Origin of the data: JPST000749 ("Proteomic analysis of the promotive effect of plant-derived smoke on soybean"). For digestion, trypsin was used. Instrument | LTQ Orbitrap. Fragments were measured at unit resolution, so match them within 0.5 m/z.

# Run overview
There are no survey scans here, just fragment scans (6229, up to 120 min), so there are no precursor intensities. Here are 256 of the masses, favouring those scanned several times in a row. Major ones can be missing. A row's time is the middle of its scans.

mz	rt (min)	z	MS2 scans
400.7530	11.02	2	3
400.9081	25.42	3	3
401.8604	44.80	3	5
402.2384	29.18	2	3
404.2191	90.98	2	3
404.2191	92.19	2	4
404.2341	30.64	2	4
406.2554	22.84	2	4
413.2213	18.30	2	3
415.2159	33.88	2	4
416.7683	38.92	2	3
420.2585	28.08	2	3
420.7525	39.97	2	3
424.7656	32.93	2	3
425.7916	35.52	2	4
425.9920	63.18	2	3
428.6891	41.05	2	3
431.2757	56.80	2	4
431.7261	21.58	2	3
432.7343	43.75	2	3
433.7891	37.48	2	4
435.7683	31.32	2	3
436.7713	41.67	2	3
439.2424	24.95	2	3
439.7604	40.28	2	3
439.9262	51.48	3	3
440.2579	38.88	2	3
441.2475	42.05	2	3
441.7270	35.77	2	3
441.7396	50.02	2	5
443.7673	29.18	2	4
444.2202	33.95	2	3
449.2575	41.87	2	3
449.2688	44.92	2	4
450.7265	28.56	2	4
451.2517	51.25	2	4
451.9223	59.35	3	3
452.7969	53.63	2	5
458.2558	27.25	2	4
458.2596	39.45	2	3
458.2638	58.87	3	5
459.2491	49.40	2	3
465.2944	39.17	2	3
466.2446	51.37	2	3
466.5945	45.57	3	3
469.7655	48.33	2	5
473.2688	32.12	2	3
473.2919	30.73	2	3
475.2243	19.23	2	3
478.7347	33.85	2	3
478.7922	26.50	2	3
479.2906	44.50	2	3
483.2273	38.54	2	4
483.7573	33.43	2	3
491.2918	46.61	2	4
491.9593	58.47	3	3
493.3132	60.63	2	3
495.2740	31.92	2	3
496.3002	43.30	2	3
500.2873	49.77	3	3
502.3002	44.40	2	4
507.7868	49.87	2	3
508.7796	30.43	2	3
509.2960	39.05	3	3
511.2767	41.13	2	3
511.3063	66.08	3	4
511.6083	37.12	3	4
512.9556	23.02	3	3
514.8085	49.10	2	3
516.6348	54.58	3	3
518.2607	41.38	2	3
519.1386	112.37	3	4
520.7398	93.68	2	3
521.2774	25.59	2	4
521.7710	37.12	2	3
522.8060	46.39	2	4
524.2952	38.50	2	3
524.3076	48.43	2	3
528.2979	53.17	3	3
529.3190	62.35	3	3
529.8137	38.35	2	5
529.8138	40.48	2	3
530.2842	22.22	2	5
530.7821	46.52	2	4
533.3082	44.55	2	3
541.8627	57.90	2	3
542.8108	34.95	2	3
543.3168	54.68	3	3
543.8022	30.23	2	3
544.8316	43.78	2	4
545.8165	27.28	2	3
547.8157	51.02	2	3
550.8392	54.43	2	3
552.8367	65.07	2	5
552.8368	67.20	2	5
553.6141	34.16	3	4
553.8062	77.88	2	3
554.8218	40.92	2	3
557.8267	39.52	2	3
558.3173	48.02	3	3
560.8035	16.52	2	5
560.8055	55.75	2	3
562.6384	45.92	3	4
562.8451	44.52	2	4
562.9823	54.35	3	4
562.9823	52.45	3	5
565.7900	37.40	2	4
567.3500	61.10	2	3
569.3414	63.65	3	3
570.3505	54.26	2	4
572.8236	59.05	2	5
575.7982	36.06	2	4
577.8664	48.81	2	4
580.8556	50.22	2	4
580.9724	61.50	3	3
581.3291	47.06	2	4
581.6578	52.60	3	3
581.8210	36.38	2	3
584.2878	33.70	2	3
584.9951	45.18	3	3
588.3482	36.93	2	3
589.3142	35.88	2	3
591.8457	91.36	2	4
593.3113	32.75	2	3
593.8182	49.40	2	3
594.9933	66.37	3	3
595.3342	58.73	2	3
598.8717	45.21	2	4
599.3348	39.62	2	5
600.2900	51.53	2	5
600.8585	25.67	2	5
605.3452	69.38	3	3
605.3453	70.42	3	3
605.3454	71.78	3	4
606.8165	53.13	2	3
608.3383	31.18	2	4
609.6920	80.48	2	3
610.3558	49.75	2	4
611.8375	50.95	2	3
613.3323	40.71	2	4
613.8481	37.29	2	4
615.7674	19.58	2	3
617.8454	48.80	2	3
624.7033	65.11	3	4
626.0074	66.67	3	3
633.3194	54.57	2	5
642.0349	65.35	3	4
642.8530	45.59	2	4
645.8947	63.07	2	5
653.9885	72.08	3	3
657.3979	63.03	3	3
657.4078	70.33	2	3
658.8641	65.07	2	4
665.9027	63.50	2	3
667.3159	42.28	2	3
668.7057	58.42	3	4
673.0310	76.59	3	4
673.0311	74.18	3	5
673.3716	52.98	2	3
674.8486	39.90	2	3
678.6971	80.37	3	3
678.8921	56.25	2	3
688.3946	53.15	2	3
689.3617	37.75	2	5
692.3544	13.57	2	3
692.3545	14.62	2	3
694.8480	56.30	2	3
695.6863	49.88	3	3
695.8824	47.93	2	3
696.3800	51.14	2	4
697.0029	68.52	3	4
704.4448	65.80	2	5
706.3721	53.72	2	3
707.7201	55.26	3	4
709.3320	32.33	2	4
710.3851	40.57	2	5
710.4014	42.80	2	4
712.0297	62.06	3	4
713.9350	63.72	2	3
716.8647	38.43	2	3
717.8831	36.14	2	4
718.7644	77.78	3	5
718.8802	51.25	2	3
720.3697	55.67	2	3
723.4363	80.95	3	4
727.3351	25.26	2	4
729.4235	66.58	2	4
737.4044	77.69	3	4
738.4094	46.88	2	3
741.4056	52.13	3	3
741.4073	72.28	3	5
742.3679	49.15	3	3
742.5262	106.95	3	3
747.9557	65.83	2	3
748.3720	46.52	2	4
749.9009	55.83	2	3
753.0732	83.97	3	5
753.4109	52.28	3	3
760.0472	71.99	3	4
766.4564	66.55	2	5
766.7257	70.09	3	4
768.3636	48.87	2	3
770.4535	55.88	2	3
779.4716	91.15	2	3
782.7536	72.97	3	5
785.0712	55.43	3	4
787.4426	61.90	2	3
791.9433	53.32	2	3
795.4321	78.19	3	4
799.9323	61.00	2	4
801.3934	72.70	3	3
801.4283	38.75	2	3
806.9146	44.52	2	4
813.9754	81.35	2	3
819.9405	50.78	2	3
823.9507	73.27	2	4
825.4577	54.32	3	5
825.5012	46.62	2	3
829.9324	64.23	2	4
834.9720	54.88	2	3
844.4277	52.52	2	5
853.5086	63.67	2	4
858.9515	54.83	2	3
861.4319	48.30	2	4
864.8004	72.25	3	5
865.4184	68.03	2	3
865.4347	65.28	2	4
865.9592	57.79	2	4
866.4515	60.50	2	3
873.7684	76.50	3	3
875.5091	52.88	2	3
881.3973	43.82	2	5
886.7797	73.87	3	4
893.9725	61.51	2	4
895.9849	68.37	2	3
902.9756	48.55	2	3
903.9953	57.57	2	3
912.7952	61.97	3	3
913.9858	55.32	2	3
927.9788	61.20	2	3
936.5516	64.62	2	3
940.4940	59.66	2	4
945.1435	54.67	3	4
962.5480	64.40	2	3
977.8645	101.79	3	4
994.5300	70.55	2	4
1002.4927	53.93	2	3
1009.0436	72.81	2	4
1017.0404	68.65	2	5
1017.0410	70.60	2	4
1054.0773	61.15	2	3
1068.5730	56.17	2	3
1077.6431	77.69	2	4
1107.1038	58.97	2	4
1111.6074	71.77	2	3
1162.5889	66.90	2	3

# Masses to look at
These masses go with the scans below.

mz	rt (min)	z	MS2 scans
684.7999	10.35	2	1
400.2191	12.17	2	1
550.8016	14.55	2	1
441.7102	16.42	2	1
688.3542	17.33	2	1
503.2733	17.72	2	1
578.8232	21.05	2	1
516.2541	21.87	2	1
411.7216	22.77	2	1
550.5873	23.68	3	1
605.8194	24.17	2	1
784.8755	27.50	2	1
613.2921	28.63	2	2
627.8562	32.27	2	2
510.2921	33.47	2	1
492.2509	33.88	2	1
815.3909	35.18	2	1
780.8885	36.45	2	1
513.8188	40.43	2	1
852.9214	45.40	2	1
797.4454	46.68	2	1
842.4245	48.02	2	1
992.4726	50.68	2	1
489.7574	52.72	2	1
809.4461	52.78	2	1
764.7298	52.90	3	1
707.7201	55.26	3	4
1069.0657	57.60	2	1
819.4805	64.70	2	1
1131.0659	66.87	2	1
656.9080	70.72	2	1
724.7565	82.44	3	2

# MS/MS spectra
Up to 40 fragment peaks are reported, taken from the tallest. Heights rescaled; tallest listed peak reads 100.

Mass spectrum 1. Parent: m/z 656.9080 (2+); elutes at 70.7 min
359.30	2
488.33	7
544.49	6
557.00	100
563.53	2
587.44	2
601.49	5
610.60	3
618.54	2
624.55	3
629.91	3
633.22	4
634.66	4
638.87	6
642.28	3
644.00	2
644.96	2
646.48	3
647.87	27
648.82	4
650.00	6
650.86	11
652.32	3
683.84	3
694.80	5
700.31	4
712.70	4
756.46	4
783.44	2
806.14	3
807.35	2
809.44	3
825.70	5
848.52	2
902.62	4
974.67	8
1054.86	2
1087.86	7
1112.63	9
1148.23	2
Candidate sequences:
* SLPLSTIIDILK	0.45
* SLPLSTLIDILK	0.45
The sequence fits with Ile and with Leu.
Ion assignments (top candidate):
mz,ion
488.33,y(4)+
601.49,y(5)+
902.62,y(8)+
1112.63,y(10)+
557.00,y(10)++
825.70,b(8)+
647.87,precursor-H2O++

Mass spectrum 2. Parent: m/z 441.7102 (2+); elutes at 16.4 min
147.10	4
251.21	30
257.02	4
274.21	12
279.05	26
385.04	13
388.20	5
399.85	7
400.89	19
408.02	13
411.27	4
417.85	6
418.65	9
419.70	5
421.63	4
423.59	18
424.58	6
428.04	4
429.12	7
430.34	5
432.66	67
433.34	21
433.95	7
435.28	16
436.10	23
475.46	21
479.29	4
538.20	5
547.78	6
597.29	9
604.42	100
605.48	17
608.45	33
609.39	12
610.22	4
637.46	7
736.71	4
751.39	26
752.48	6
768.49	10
Candidate sequences:
* MFESNVR	0.99
Ion assignments:
mz,ion
274.21,y(2)+
388.20,y(3)+
475.46,y(4)+
604.42,y(5)+
751.39,y(6)+
279.05,b(2)+
408.02,b(3)+
251.21,a(2)+
432.66,precursor-H2O++
605.48,y(5)+ M+1
752.48,y(6)+ M+1

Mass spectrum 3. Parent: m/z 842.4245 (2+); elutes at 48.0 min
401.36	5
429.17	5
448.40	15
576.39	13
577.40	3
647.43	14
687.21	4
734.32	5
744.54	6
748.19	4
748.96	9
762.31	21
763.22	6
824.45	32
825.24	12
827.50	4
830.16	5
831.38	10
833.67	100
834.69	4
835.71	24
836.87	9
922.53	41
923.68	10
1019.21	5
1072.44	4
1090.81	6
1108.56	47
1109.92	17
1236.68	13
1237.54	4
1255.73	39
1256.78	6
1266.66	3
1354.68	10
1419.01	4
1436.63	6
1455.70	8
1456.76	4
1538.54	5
Candidate sequences:
* PMTVFWSSTAQSLTK	0.99
Ion assignments:
mz,ion
448.40,y(4)+
647.43,y(6)+
835.71,y(8)+
922.53,y(9)+
1108.56,y(10)+
1255.73,y(11)+
1354.68,y(12)+
1455.70,y(13)+
429.17,b(4)+
762.31,b(6)+
1236.68,b(11)+
1436.63,b(13)+
744.54,b(6)-H2O+
831.38,b(7)-H2O+
401.36,a(4)+
734.32,a(6)+
576.39,y(5)+ or b(5)+
833.67,precursor-H2O++
763.22,b(6)+ M+1
836.87,y(8)+ M+1
923.68,y(9)+ M+1
1256.78,y(11)+ M+1
1456.76,y(13)+ M+1

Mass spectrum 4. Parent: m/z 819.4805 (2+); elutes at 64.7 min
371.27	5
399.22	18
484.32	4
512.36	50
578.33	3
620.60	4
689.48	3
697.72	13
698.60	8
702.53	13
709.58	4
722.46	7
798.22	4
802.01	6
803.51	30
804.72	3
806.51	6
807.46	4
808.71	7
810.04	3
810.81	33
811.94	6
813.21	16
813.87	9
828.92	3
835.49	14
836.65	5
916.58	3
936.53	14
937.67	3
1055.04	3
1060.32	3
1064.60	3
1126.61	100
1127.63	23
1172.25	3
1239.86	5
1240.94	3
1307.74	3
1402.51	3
Candidate sequences:
* AIDVIPLLTPVVMEK	0.90
Ion assignments:
mz,ion
702.53,y(6)+
803.51,y(7)+
916.58,y(8)+
1126.61,y(10)+
1239.86,y(11)+
620.60,y(11)++
399.22,b(4)+
512.36,b(5)+
722.46,b(7)+
835.49,b(8)+
936.53,b(9)+
371.27,a(4)+
484.32,a(5)+
810.81,precursor-H2O++
836.65,b(8)+ M+1
937.67,b(9)+ M+1
1127.63,y(10)+ M+1
1240.94,y(11)+ M+1

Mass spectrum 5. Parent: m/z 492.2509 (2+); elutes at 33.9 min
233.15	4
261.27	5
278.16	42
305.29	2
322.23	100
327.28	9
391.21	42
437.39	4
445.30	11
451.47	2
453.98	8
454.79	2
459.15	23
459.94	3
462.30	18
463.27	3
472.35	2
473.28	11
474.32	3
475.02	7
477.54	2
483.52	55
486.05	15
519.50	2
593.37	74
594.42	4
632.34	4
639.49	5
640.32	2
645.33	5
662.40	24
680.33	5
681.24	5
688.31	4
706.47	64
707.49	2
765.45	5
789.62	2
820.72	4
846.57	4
Candidate sequences:
* YNLVGDFR	0.99
Ion assignments:
mz,ion
322.23,y(2)+
437.39,y(3)+
593.37,y(5)+
706.47,y(6)+
278.16,b(2)+
391.21,b(3)+
662.40,b(6)+
305.29,y(2)-NH3+
261.27,b(2)-NH3+
472.35,b(4)-H2O+
473.28,b(4)-NH3+
645.33,b(6)-NH3+
462.30,a(4)+
483.52,precursor-H2O++
474.32,b(4)-NH3+ M+1
594.42,y(5)+ M+1
707.49,y(6)+ M+1

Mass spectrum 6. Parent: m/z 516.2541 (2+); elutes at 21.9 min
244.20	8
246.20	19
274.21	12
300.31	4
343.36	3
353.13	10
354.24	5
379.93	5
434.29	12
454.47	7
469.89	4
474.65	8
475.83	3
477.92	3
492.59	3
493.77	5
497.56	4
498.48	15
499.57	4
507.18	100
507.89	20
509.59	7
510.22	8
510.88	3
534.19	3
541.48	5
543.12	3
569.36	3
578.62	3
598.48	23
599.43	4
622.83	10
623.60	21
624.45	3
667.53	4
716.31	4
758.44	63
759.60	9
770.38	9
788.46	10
Candidate sequences:
* C[Carbamidomethyl]LC[Carbamidomethyl]GSPLPK	0.99
Ion assignments:
mz,ion
244.20,y(2)+
454.47,y(4)+
541.48,y(5)+
598.48,y(6)+
758.44,y(7)+
379.93,y(7)++
274.21,b(2)+
434.29,b(3)+
788.46,b(7)+
770.38,b(7)-H2O+
246.20,a(2)+
507.18,precursor-H2O++
599.43,y(6)+ M+1
759.60,y(7)+ M+1

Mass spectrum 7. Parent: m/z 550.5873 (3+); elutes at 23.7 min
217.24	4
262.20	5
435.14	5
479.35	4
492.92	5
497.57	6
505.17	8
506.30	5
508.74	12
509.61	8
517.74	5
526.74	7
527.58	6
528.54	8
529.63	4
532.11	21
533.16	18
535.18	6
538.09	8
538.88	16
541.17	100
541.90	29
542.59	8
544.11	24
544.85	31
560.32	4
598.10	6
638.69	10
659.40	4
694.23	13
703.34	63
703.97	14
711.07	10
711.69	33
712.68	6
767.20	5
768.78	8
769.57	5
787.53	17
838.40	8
Candidate sequences:
* LMEVHGDYSEDVGAK	0.90
Ion assignments:
mz,ion
703.34,y(13)++
768.78,y(14)++
694.23,y(13)-H2O++
217.24,a(2)+
638.69,b(11)++ or y(12)++
544.85,precursor-H2O+++

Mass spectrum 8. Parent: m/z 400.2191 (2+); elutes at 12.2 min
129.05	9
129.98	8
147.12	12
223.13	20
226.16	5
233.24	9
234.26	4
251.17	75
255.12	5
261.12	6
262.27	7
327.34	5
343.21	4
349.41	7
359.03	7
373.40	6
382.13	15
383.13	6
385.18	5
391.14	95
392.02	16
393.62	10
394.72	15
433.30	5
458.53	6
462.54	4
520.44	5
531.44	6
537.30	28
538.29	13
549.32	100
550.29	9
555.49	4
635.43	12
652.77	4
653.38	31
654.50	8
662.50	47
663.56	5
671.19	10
Candidate sequences:
* HLSLSDK	0.99
Ion assignments:
mz,ion
147.12,y(1)+
262.27,y(2)+
549.32,y(5)+
662.50,y(6)+
251.17,b(2)+
653.38,b(6)+
129.05,y(1)-H2O+
233.24,b(2)-H2O+
433.30,b(4)-H2O+
520.44,b(5)-H2O+
635.43,b(6)-H2O+
223.13,a(2)+
391.14,precursor-H2O++
550.29,y(5)+ M+1
654.50,b(6)+ M+1
663.56,y(6)+ M+1

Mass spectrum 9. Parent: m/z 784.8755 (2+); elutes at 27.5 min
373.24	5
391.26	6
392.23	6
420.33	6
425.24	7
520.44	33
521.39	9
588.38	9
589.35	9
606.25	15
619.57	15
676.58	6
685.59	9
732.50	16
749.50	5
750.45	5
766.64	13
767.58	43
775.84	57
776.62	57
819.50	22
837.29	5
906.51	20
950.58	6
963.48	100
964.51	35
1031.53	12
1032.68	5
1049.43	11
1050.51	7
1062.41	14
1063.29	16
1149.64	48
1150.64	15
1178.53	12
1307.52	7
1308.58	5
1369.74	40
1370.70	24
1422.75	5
Candidate sequences:
* AQGYSVGSSLVEEDK	0.99
Ion assignments:
mz,ion
391.26,y(3)+
520.44,y(4)+
619.57,y(5)+
732.50,y(6)+
819.50,y(7)+
906.51,y(8)+
963.48,y(9)+
1062.41,y(10)+
1149.64,y(11)+
1369.74,y(13)+
685.59,y(13)++
749.50,y(14)++
420.33,b(4)+
606.25,b(6)+
750.45,b(8)+
837.29,b(9)+
950.58,b(10)+
1049.43,b(11)+
1178.53,b(12)+
1307.52,b(13)+
1422.75,b(14)+
373.24,y(3)-H2O+
676.58,y(13)-H2O++
588.38,b(6)-H2O+
1031.53,b(11)-H2O+
392.23,a(4)+
775.84,precursor-H2O++
521.39,y(4)+ M+1
964.51,y(9)+ M+1
1050.51,b(11)+ M+1
1150.64,y(11)+ M+1
1308.58,b(13)+ M+1
1370.70,y(13)+ M+1

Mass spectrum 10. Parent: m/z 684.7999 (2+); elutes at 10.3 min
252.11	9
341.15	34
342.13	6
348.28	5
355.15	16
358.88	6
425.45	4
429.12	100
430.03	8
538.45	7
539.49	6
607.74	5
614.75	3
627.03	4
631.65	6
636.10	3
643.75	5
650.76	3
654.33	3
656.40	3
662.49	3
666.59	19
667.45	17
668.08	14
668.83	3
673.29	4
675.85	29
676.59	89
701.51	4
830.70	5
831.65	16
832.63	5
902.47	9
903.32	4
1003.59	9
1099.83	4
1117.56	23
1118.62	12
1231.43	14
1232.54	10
Candidate sequences:
* HNNTAYENYSR	0.99
Ion assignments:
mz,ion
425.45,y(3)+
831.65,y(6)+
902.47,y(7)+
1003.59,y(8)+
1117.56,y(9)+
1231.43,y(10)+
252.11,b(2)+
538.45,b(5)+
701.51,b(6)+
348.28,b(3)-H2O+
675.85,precursor-H2O++
832.63,y(6)+ M+1
903.32,y(7)+ M+1
1118.62,y(9)+ M+1
1232.54,y(10)+ M+1

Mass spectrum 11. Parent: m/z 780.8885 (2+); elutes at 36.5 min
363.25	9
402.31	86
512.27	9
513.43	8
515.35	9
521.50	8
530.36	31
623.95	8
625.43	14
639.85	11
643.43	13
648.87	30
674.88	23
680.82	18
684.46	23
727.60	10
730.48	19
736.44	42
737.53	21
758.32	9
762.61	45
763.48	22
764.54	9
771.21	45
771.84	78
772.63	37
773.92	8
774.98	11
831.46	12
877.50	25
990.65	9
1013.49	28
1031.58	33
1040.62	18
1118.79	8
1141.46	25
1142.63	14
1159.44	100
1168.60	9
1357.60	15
Candidate sequences:
* TYQQYFSLQPTGK	0.99
Ion assignments:
mz,ion
402.31,y(4)+
530.36,y(5)+
643.43,y(6)+
730.48,y(7)+
877.50,y(8)+
1040.62,y(9)+
1168.60,y(10)+
648.87,y(11)++
521.50,b(4)+
684.46,b(5)+
831.46,b(6)+
1031.58,b(8)+
1357.60,b(11)+
625.43,y(6)-H2O+
639.85,y(11)-H2O++
1013.49,b(8)-H2O+
771.84,precursor-H2O++

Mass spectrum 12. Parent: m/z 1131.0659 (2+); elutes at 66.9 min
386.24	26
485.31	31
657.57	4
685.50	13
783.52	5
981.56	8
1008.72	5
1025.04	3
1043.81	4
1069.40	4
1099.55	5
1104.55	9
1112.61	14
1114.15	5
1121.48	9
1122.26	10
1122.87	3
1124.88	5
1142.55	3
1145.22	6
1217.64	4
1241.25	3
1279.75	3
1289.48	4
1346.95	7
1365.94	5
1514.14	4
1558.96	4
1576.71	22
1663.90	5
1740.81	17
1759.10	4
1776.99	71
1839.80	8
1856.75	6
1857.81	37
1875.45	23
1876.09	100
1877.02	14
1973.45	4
Candidate sequences:
* TFFDAGEFGFGLSTVSLVPNR	0.90
Ion assignments:
mz,ion
386.24,y(3)+
485.31,y(4)+
685.50,y(6)+
1142.55,y(11)+
1346.95,y(13)+
1289.48,b(12)+
1576.71,b(15)+
1663.90,b(16)+
1776.99,b(17)+
1876.09,b(18)+
1124.88,y(11)-H2O+
1558.96,b(15)-H2O+
1759.10,b(17)-H2O+
1857.81,b(18)-H2O+
1122.26,precursor-H2O++
1877.02,b(18)+ M+1

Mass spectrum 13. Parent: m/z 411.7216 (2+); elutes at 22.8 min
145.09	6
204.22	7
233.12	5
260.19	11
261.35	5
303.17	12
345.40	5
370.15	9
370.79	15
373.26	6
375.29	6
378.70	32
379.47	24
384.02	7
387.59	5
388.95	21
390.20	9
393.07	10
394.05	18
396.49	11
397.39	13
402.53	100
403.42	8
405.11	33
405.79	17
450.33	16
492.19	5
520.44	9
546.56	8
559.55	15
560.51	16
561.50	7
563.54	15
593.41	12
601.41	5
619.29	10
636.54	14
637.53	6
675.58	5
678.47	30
Candidate sequences:
* SGDLFVGK	0.99
Ion assignments:
mz,ion
204.22,y(2)+
303.17,y(3)+
450.33,y(4)+
563.54,y(5)+
678.47,y(6)+
145.09,b(2)+
260.19,b(3)+
373.26,b(4)+
520.44,b(5)+
619.29,b(6)+
601.41,b(6)-H2O+
402.53,precursor-H2O++

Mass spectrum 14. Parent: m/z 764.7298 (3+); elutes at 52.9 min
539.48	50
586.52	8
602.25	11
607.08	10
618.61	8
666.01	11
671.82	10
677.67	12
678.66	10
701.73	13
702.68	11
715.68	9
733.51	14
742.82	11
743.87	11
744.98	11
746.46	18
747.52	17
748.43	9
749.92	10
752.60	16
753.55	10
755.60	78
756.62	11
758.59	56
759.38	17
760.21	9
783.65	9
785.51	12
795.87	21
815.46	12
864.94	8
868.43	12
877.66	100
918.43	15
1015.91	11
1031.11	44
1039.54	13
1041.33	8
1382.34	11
Candidate sequences: none found

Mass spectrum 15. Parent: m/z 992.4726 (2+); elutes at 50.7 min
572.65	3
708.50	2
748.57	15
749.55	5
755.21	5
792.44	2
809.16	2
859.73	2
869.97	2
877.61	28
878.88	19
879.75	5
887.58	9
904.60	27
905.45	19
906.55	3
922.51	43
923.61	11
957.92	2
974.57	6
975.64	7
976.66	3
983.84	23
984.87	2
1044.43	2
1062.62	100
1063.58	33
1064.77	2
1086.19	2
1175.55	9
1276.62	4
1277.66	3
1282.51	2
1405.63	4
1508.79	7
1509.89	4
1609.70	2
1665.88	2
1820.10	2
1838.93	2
Candidate sequences:
* NIFGFETIPEEC[Carbamidomethyl]VEATK	0.99
Ion assignments:
mz,ion
1062.62,y(9)+
1175.55,y(10)+
1276.62,y(11)+
1405.63,y(12)+
1609.70,y(14)+
878.88,y(15)++
708.50,b(6)+
922.51,b(8)+
1277.66,b(11)+
1665.88,b(14)+
1044.43,y(9)-H2O+
792.44,b(7)-NH3+
904.60,b(8)-H2O+
1508.79,a(13)+
983.84,precursor-H2O++
923.61,b(8)+ M+1
1063.58,y(9)+ M+1

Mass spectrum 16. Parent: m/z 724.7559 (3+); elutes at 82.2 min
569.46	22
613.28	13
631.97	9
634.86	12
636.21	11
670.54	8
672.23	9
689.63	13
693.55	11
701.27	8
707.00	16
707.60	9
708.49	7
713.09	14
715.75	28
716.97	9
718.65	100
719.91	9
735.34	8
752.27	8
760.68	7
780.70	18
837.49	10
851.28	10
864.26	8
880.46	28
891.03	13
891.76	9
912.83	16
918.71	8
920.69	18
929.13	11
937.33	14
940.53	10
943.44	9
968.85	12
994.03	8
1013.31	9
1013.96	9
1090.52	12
Candidate sequences:
* DALLSLGYAVSPVVLDLLVSK	0.80
Ion assignments:
mz,ion
752.27,y(14)++
780.70,y(15)++
880.46,y(17)++
937.33,y(18)++
613.28,b(6)+
1090.52,b(11)+
693.55,b(14)++
864.26,b(17)++
920.69,b(18)++
634.86,y(12)++ or b(13)-H2O++
670.54,y(13)++ or b(7)+
718.65,precursor-H2O+++

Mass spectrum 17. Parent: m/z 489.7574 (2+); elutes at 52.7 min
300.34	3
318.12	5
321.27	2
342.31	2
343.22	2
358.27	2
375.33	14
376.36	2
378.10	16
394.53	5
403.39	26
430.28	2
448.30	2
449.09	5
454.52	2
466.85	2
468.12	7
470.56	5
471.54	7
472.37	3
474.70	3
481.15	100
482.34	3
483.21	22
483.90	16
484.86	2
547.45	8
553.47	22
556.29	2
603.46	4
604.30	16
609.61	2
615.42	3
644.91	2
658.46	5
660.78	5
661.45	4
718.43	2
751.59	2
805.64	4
Candidate sequences:
* [Acetyl]-MFGIIGGNK	0.75
* [Acetyl]-MFGILGGNK	0.25
The sequence fits with Ile and with Leu.
Ion assignments (top candidate):
mz,ion
318.12,y(3)+
375.33,y(4)+
658.46,y(7)+
805.64,y(8)+
403.39,y(8)++
321.27,b(2)+
378.10,b(3)+
604.30,b(5)+
661.45,b(6)+
718.43,b(7)+
358.27,y(4)-NH3+
481.15,precursor-H2O++
376.36,y(4)+ M+1

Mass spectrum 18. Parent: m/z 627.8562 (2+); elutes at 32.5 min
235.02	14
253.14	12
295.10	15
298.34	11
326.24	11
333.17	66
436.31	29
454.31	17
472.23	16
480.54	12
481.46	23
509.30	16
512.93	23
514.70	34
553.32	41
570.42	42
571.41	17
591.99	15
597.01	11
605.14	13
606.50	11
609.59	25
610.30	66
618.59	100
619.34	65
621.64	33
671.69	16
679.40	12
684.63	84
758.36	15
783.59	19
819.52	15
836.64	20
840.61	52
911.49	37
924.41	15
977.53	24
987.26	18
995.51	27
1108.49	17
Candidate sequences:
* ETIAGVNPNVIK	0.99
Ion assignments:
mz,ion
570.42,y(5)+
684.63,y(6)+
783.59,y(7)+
840.61,y(8)+
911.49,y(9)+
512.93,y(10)++
472.23,b(5)+
995.51,b(10)+
1108.49,b(11)+
326.24,b(3)-H2O+
454.31,b(5)-H2O+
977.53,b(10)-H2O+
553.32,b(6)-H2O+ or y(5)-NH3+
618.59,precursor-H2O++

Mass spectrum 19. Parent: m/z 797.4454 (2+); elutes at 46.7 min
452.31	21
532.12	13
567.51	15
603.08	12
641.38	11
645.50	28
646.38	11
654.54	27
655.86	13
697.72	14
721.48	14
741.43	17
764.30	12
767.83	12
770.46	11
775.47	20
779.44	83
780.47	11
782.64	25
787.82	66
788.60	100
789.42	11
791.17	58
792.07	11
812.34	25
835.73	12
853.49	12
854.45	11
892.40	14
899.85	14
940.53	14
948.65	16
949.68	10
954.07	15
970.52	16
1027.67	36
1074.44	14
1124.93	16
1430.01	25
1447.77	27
Candidate sequences:
* VALLGLGASASTTSAFK	0.99
Ion assignments:
mz,ion
452.31,y(4)+
654.54,y(6)+
741.43,y(7)+
812.34,y(8)+
970.52,y(10)+
1027.67,y(11)+
655.86,y(14)++
567.51,b(6)+
782.64,b(9)+
853.49,b(10)+
940.53,b(11)+
1447.77,b(16)+
788.60,precursor-H2O++

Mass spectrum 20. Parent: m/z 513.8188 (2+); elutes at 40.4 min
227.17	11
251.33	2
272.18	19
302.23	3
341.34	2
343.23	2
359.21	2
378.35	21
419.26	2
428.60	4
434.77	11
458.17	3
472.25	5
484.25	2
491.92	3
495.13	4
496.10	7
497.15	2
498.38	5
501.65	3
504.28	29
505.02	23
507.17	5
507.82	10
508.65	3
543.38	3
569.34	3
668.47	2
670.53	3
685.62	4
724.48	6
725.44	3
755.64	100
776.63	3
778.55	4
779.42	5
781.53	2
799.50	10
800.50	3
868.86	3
Candidate sequences:
* SAIPSLVLAR	0.99
Ion assignments:
mz,ion
359.21,y(3)+
458.17,y(4)+
755.64,y(7)+
378.35,y(7)++
434.77,y(8)++
272.18,b(3)+
569.34,b(6)+
668.47,b(7)+
781.53,b(8)+
505.02,precursor-H2O++

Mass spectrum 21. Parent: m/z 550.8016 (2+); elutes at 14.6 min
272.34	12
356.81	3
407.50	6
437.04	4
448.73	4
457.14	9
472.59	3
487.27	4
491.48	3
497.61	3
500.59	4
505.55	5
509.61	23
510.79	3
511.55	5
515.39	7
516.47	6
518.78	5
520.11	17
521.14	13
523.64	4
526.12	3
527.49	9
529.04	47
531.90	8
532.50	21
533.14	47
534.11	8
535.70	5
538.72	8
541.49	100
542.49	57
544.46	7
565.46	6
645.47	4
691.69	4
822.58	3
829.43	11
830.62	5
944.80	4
Candidate sequences:
* TSVTFHRPR	0.90
Ion assignments:
mz,ion
272.34,y(2)+
565.46,y(4)+
356.81,y(5)++
407.50,y(6)++
457.14,y(7)++
500.59,y(8)++
829.43,b(7)+
645.47,a(6)+
541.49,precursor-H2O++
830.62,b(7)+ M+1

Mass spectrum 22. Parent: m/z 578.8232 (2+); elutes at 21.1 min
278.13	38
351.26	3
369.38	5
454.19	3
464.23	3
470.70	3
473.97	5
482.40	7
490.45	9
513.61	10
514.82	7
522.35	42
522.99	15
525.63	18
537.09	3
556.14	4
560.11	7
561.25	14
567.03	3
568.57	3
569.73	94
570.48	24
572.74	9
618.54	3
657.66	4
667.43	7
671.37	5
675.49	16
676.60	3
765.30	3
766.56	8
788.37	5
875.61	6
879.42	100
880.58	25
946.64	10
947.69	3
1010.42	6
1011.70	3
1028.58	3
Candidate sequences:
* IPASLGKPDMK	0.99
Ion assignments:
mz,ion
278.13,y(2)+
490.45,y(4)+
618.54,y(5)+
675.49,y(6)+
875.61,y(8)+
946.64,y(9)+
473.97,y(9)++
522.35,y(10)++
369.38,b(4)+
482.40,b(5)+
667.43,b(7)+
879.42,b(9)+
513.61,y(10)-H2O++
351.26,b(4)-H2O+
569.73,precursor-H2O++
676.60,y(6)+ M+1
880.58,b(9)+ M+1
947.69,y(9)+ M+1

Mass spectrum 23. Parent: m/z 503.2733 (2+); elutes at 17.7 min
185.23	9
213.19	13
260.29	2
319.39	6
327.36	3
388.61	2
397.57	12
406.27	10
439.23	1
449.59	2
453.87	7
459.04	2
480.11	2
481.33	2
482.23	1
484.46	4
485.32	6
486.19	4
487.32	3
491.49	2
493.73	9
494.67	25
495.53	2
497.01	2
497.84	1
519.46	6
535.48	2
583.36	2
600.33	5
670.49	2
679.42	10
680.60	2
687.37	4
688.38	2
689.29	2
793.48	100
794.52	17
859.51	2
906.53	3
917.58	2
Candidate sequences:
* VLNC[Carbamidomethyl]ISTAK	0.99
Ion assignments:
mz,ion
319.39,y(3)+
406.27,y(4)+
519.46,y(5)+
679.42,y(6)+
793.48,y(7)+
397.57,y(7)++
906.53,y(8)+
453.87,y(8)++
213.19,b(2)+
327.36,b(3)+
487.32,b(4)+
600.33,b(5)+
687.37,b(6)+
859.51,b(8)+
583.36,b(5)-NH3+
670.49,b(6)-NH3+
185.23,a(2)+
494.67,precursor-H2O++
680.60,y(6)+ M+1
688.38,b(6)+ M+1
794.52,y(7)+ M+1

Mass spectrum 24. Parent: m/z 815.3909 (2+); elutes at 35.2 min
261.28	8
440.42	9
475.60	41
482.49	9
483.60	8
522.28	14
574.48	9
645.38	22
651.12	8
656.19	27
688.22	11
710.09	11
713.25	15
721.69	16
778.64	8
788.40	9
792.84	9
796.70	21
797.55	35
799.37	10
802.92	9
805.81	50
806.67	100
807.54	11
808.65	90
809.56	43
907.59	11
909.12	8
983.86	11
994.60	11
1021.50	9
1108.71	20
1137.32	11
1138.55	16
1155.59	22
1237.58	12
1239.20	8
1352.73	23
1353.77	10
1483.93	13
Candidate sequences:
* YNDENSVSFVTLNK	0.99
Ion assignments:
mz,ion
261.28,y(2)+
475.60,y(4)+
574.48,y(5)+
721.69,y(6)+
808.65,y(7)+
907.59,y(8)+
994.60,y(9)+
1108.71,y(10)+
1352.73,y(12)+
522.28,b(4)+
1155.59,b(10)+
1138.55,b(10)-NH3+
806.67,precursor-H2O++
809.56,y(7)+ M+1
1353.77,y(12)+ M+1

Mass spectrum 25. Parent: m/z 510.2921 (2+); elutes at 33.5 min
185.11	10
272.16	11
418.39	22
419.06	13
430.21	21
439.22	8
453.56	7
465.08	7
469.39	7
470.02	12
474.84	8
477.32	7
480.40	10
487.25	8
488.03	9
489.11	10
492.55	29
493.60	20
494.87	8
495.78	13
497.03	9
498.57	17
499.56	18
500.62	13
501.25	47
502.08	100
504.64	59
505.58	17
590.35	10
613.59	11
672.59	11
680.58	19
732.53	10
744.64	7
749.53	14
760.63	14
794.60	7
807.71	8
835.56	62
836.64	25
Candidate sequences:
* AIYEIPSVK	0.99
Ion assignments:
mz,ion
430.21,y(4)+
272.16,y(5)++
672.59,y(6)+
835.56,y(7)+
418.39,y(7)++
474.84,y(8)++
185.11,b(2)+
477.32,b(4)+
590.35,b(5)+
501.25,precursor-H2O++
836.64,y(7)+ M+1

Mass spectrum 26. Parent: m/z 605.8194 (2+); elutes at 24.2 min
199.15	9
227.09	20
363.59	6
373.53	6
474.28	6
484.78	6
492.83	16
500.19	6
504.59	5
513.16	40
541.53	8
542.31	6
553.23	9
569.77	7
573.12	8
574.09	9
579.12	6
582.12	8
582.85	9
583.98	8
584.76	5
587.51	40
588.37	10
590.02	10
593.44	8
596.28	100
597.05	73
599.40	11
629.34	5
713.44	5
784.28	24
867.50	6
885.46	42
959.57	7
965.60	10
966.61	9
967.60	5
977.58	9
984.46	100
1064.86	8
Candidate sequences:
* IIVTSDSNFSK	0.99
Ion assignments:
mz,ion
582.12,y(5)+
784.28,y(7)+
885.46,y(8)+
984.46,y(9)+
492.83,y(9)++
227.09,b(2)+
629.34,b(6)+
977.58,b(9)+
867.50,y(8)-H2O+
959.57,b(9)-H2O+
199.15,a(2)+

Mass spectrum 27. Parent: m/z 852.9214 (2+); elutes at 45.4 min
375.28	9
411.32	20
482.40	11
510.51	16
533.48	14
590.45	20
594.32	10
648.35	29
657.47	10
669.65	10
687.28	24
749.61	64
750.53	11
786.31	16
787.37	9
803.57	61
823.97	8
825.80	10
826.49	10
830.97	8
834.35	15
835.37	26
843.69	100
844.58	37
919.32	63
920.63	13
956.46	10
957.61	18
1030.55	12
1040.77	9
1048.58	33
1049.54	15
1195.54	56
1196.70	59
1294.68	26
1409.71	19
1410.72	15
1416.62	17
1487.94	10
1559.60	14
Candidate sequences:
* VPVDVFEGITDEDAAK	0.99
Ion assignments:
mz,ion
533.48,y(5)+
648.35,y(6)+
749.61,y(7)+
919.32,y(9)+
1048.58,y(10)+
1195.54,y(11)+
1294.68,y(12)+
1409.71,y(13)+
803.57,y(15)++
411.32,b(4)+
510.51,b(5)+
657.47,b(6)+
786.31,b(7)+
956.46,b(9)+
1416.62,b(13)+
1487.94,b(14)+
1030.55,y(10)-H2O+
482.40,a(5)+
750.53,y(7)+ M+1
787.37,b(7)+ M+1
1049.54,y(10)+ M+1
1410.72,y(13)+ M+1

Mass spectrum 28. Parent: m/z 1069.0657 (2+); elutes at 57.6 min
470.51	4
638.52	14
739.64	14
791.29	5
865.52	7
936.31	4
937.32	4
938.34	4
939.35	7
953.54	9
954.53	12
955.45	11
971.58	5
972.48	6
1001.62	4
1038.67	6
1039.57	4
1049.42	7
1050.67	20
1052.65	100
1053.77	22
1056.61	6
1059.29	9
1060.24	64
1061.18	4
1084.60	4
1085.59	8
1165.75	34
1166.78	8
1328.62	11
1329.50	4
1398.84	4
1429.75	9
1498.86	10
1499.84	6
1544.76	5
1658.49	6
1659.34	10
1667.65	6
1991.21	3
Candidate sequences:
* IFFANN[Deamidated]TYLPSETPAPLLK	0.85
* IFFAN[Deamidated]NTYLPSETPAPLLK	0.15
These differ only in where the modification sits.
Ion assignments (top candidate):
mz,ion
470.51,y(4)+
638.52,y(6)+
739.64,y(7)+
1052.65,y(10)+
1165.75,y(11)+
1328.62,y(12)+
1429.75,y(13)+
1544.76,y(14)+
865.52,y(16)++
939.35,y(17)++
972.48,b(8)+
1085.59,b(9)+
1398.84,b(12)+
1667.65,b(15)+
1991.21,b(18)+
791.29,b(7)-H2O+
954.53,b(8)-H2O+
1060.24,precursor-H2O++
1053.77,y(10)+ M+1
1166.78,y(11)+ M+1
1329.50,y(12)+ M+1

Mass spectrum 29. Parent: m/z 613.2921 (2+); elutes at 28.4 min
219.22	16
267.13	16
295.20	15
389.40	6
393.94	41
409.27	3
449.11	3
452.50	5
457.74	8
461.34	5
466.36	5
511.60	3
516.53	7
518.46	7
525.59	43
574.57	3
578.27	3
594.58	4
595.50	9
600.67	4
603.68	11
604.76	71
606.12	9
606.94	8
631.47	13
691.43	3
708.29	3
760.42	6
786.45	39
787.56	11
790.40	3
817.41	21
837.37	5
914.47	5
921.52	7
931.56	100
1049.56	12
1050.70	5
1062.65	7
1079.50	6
Candidate sequences:
* YMNGELELEK	0.99
Ion assignments:
mz,ion
389.40,y(3)+
518.46,y(4)+
631.47,y(5)+
760.42,y(6)+
817.41,y(7)+
931.56,y(8)+
295.20,b(2)+
409.27,b(3)+
595.50,b(5)+
708.29,b(6)+
837.37,b(7)+
1079.50,b(9)+
914.47,y(8)-NH3+
449.11,b(4)-NH3+
578.27,b(5)-NH3+
691.43,b(6)-NH3+
267.13,a(2)+
604.76,precursor-H2O++

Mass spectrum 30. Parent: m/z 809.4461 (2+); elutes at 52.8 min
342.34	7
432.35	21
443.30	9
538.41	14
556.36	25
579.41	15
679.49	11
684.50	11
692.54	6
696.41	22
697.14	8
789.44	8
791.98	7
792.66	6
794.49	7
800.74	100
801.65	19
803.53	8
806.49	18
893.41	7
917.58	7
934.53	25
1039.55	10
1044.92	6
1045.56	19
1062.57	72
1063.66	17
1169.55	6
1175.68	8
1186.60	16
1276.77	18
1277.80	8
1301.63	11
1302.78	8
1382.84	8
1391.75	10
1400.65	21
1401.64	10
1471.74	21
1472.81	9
Candidate sequences:
* LLDTIQQNLFDVAK	0.99
Ion assignments:
mz,ion
432.35,y(4)+
579.41,y(5)+
692.54,y(6)+
806.49,y(7)+
934.53,y(8)+
1062.57,y(9)+
1175.68,y(10)+
1276.77,y(11)+
1391.75,y(12)+
696.41,y(12)++
342.34,b(3)+
443.30,b(4)+
556.36,b(5)+
684.50,b(6)+
1039.55,b(9)+
1186.60,b(10)+
1301.63,b(11)+
1400.65,b(12)+
1471.74,b(13)+
789.44,y(7)-NH3+
917.58,y(8)-NH3+
1045.56,y(9)-NH3+
538.41,b(5)-H2O+
794.49,b(7)-H2O+
1169.55,b(10)-NH3+
1382.84,b(12)-H2O+
800.74,precursor-H2O++
1063.66,y(9)+ M+1
1277.80,y(11)+ M+1
1302.78,b(11)+ M+1
1401.64,b(12)+ M+1
1472.81,b(13)+ M+1

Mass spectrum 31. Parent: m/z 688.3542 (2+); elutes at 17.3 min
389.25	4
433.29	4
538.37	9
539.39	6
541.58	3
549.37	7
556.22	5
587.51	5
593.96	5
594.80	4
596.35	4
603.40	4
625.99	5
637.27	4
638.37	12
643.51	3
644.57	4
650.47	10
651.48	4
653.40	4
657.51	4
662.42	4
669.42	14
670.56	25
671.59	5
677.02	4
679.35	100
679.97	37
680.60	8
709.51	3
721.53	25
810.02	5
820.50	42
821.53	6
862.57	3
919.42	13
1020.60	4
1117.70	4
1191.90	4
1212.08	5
Candidate sequences:
* LAGNTVVATC[Carbamidomethyl]GGGAK	0.99
Ion assignments:
mz,ion
389.25,y(5)+
549.37,y(6)+
650.47,y(7)+
721.53,y(8)+
820.50,y(9)+
919.42,y(10)+
1020.60,y(11)+
596.35,y(13)++
556.22,b(6)+
1117.70,y(12)-NH3+
538.37,b(6)-H2O+
638.37,b(7)-NH3+
709.51,b(8)-NH3+
679.35,precursor-H2O++
651.48,y(7)+ M+1
821.53,y(9)+ M+1

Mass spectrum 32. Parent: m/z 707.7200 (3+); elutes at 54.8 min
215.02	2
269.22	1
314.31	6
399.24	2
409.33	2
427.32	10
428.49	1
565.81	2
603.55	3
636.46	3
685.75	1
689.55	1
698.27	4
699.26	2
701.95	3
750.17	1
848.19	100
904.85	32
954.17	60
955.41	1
Candidate sequences:
* TLVLPVPSFNVINGGSHAGNK	0.90
Ion assignments:
mz,ion
848.19,y(17)++
565.81,y(17)+++
904.85,y(18)++
603.55,y(18)+++
954.17,y(19)++
636.46,y(19)+++
215.02,b(2)+
314.31,b(3)+
427.32,b(4)+
698.27,b(13)++
399.24,a(4)+
428.49,b(4)+ M+1

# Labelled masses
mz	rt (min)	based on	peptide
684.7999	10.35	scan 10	HNNTAYENYSR
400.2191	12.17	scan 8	HLSLSDK
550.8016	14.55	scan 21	TSVTFHRPR
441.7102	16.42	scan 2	MFESNVR
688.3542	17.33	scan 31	LAGNTVVATC[Carbamidomethyl]GGGAK
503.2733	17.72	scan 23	VLNC[Carbamidomethyl]ISTAK
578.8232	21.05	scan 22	IPASLGKPDMK
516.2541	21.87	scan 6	C[Carbamidomethyl]LC[Carbamidomethyl]GSPLPK
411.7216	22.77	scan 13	SGDLFVGK
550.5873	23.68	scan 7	LMEVHGDYSEDVGAK
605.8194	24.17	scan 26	IIVTSDSNFSK
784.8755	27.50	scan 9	AQGYSVGSSLVEEDK
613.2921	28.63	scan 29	YMNGELELEK
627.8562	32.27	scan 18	ETIAGVNPNVIK
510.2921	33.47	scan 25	AIYEIPSVK
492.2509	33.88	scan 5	YNLVGDFR
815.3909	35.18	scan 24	YNDENSVSFVTLNK
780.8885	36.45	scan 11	TYQQYFSLQPTGK
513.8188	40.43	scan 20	SAIPSLVLAR
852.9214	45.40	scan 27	VPVDVFEGITDEDAAK
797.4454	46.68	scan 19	VALLGLGASASTTSAFK
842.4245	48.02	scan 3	PMTVFWSSTAQSLTK
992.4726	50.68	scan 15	NIFGFETIPEEC[Carbamidomethyl]VEATK
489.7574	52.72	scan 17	[Acetyl]-MFGIIGGNK (I or L uncertain)
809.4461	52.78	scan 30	LLDTIQQNLFDVAK
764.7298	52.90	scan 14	unassigned
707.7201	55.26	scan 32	TLVLPVPSFNVINGGSHAGNK
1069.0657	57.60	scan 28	IFFANN[Deamidated]TYLPSETPAPLLK (site uncertain)
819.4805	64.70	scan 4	AIDVIPLLTPVVMEK
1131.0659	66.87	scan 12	TFFDAGEFGFGLSTVSLVPNR
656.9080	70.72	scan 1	SLPLSTIIDILK (I or L uncertain)
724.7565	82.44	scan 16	DALLSLGYAVSPVVLDLLVSK (uncertain)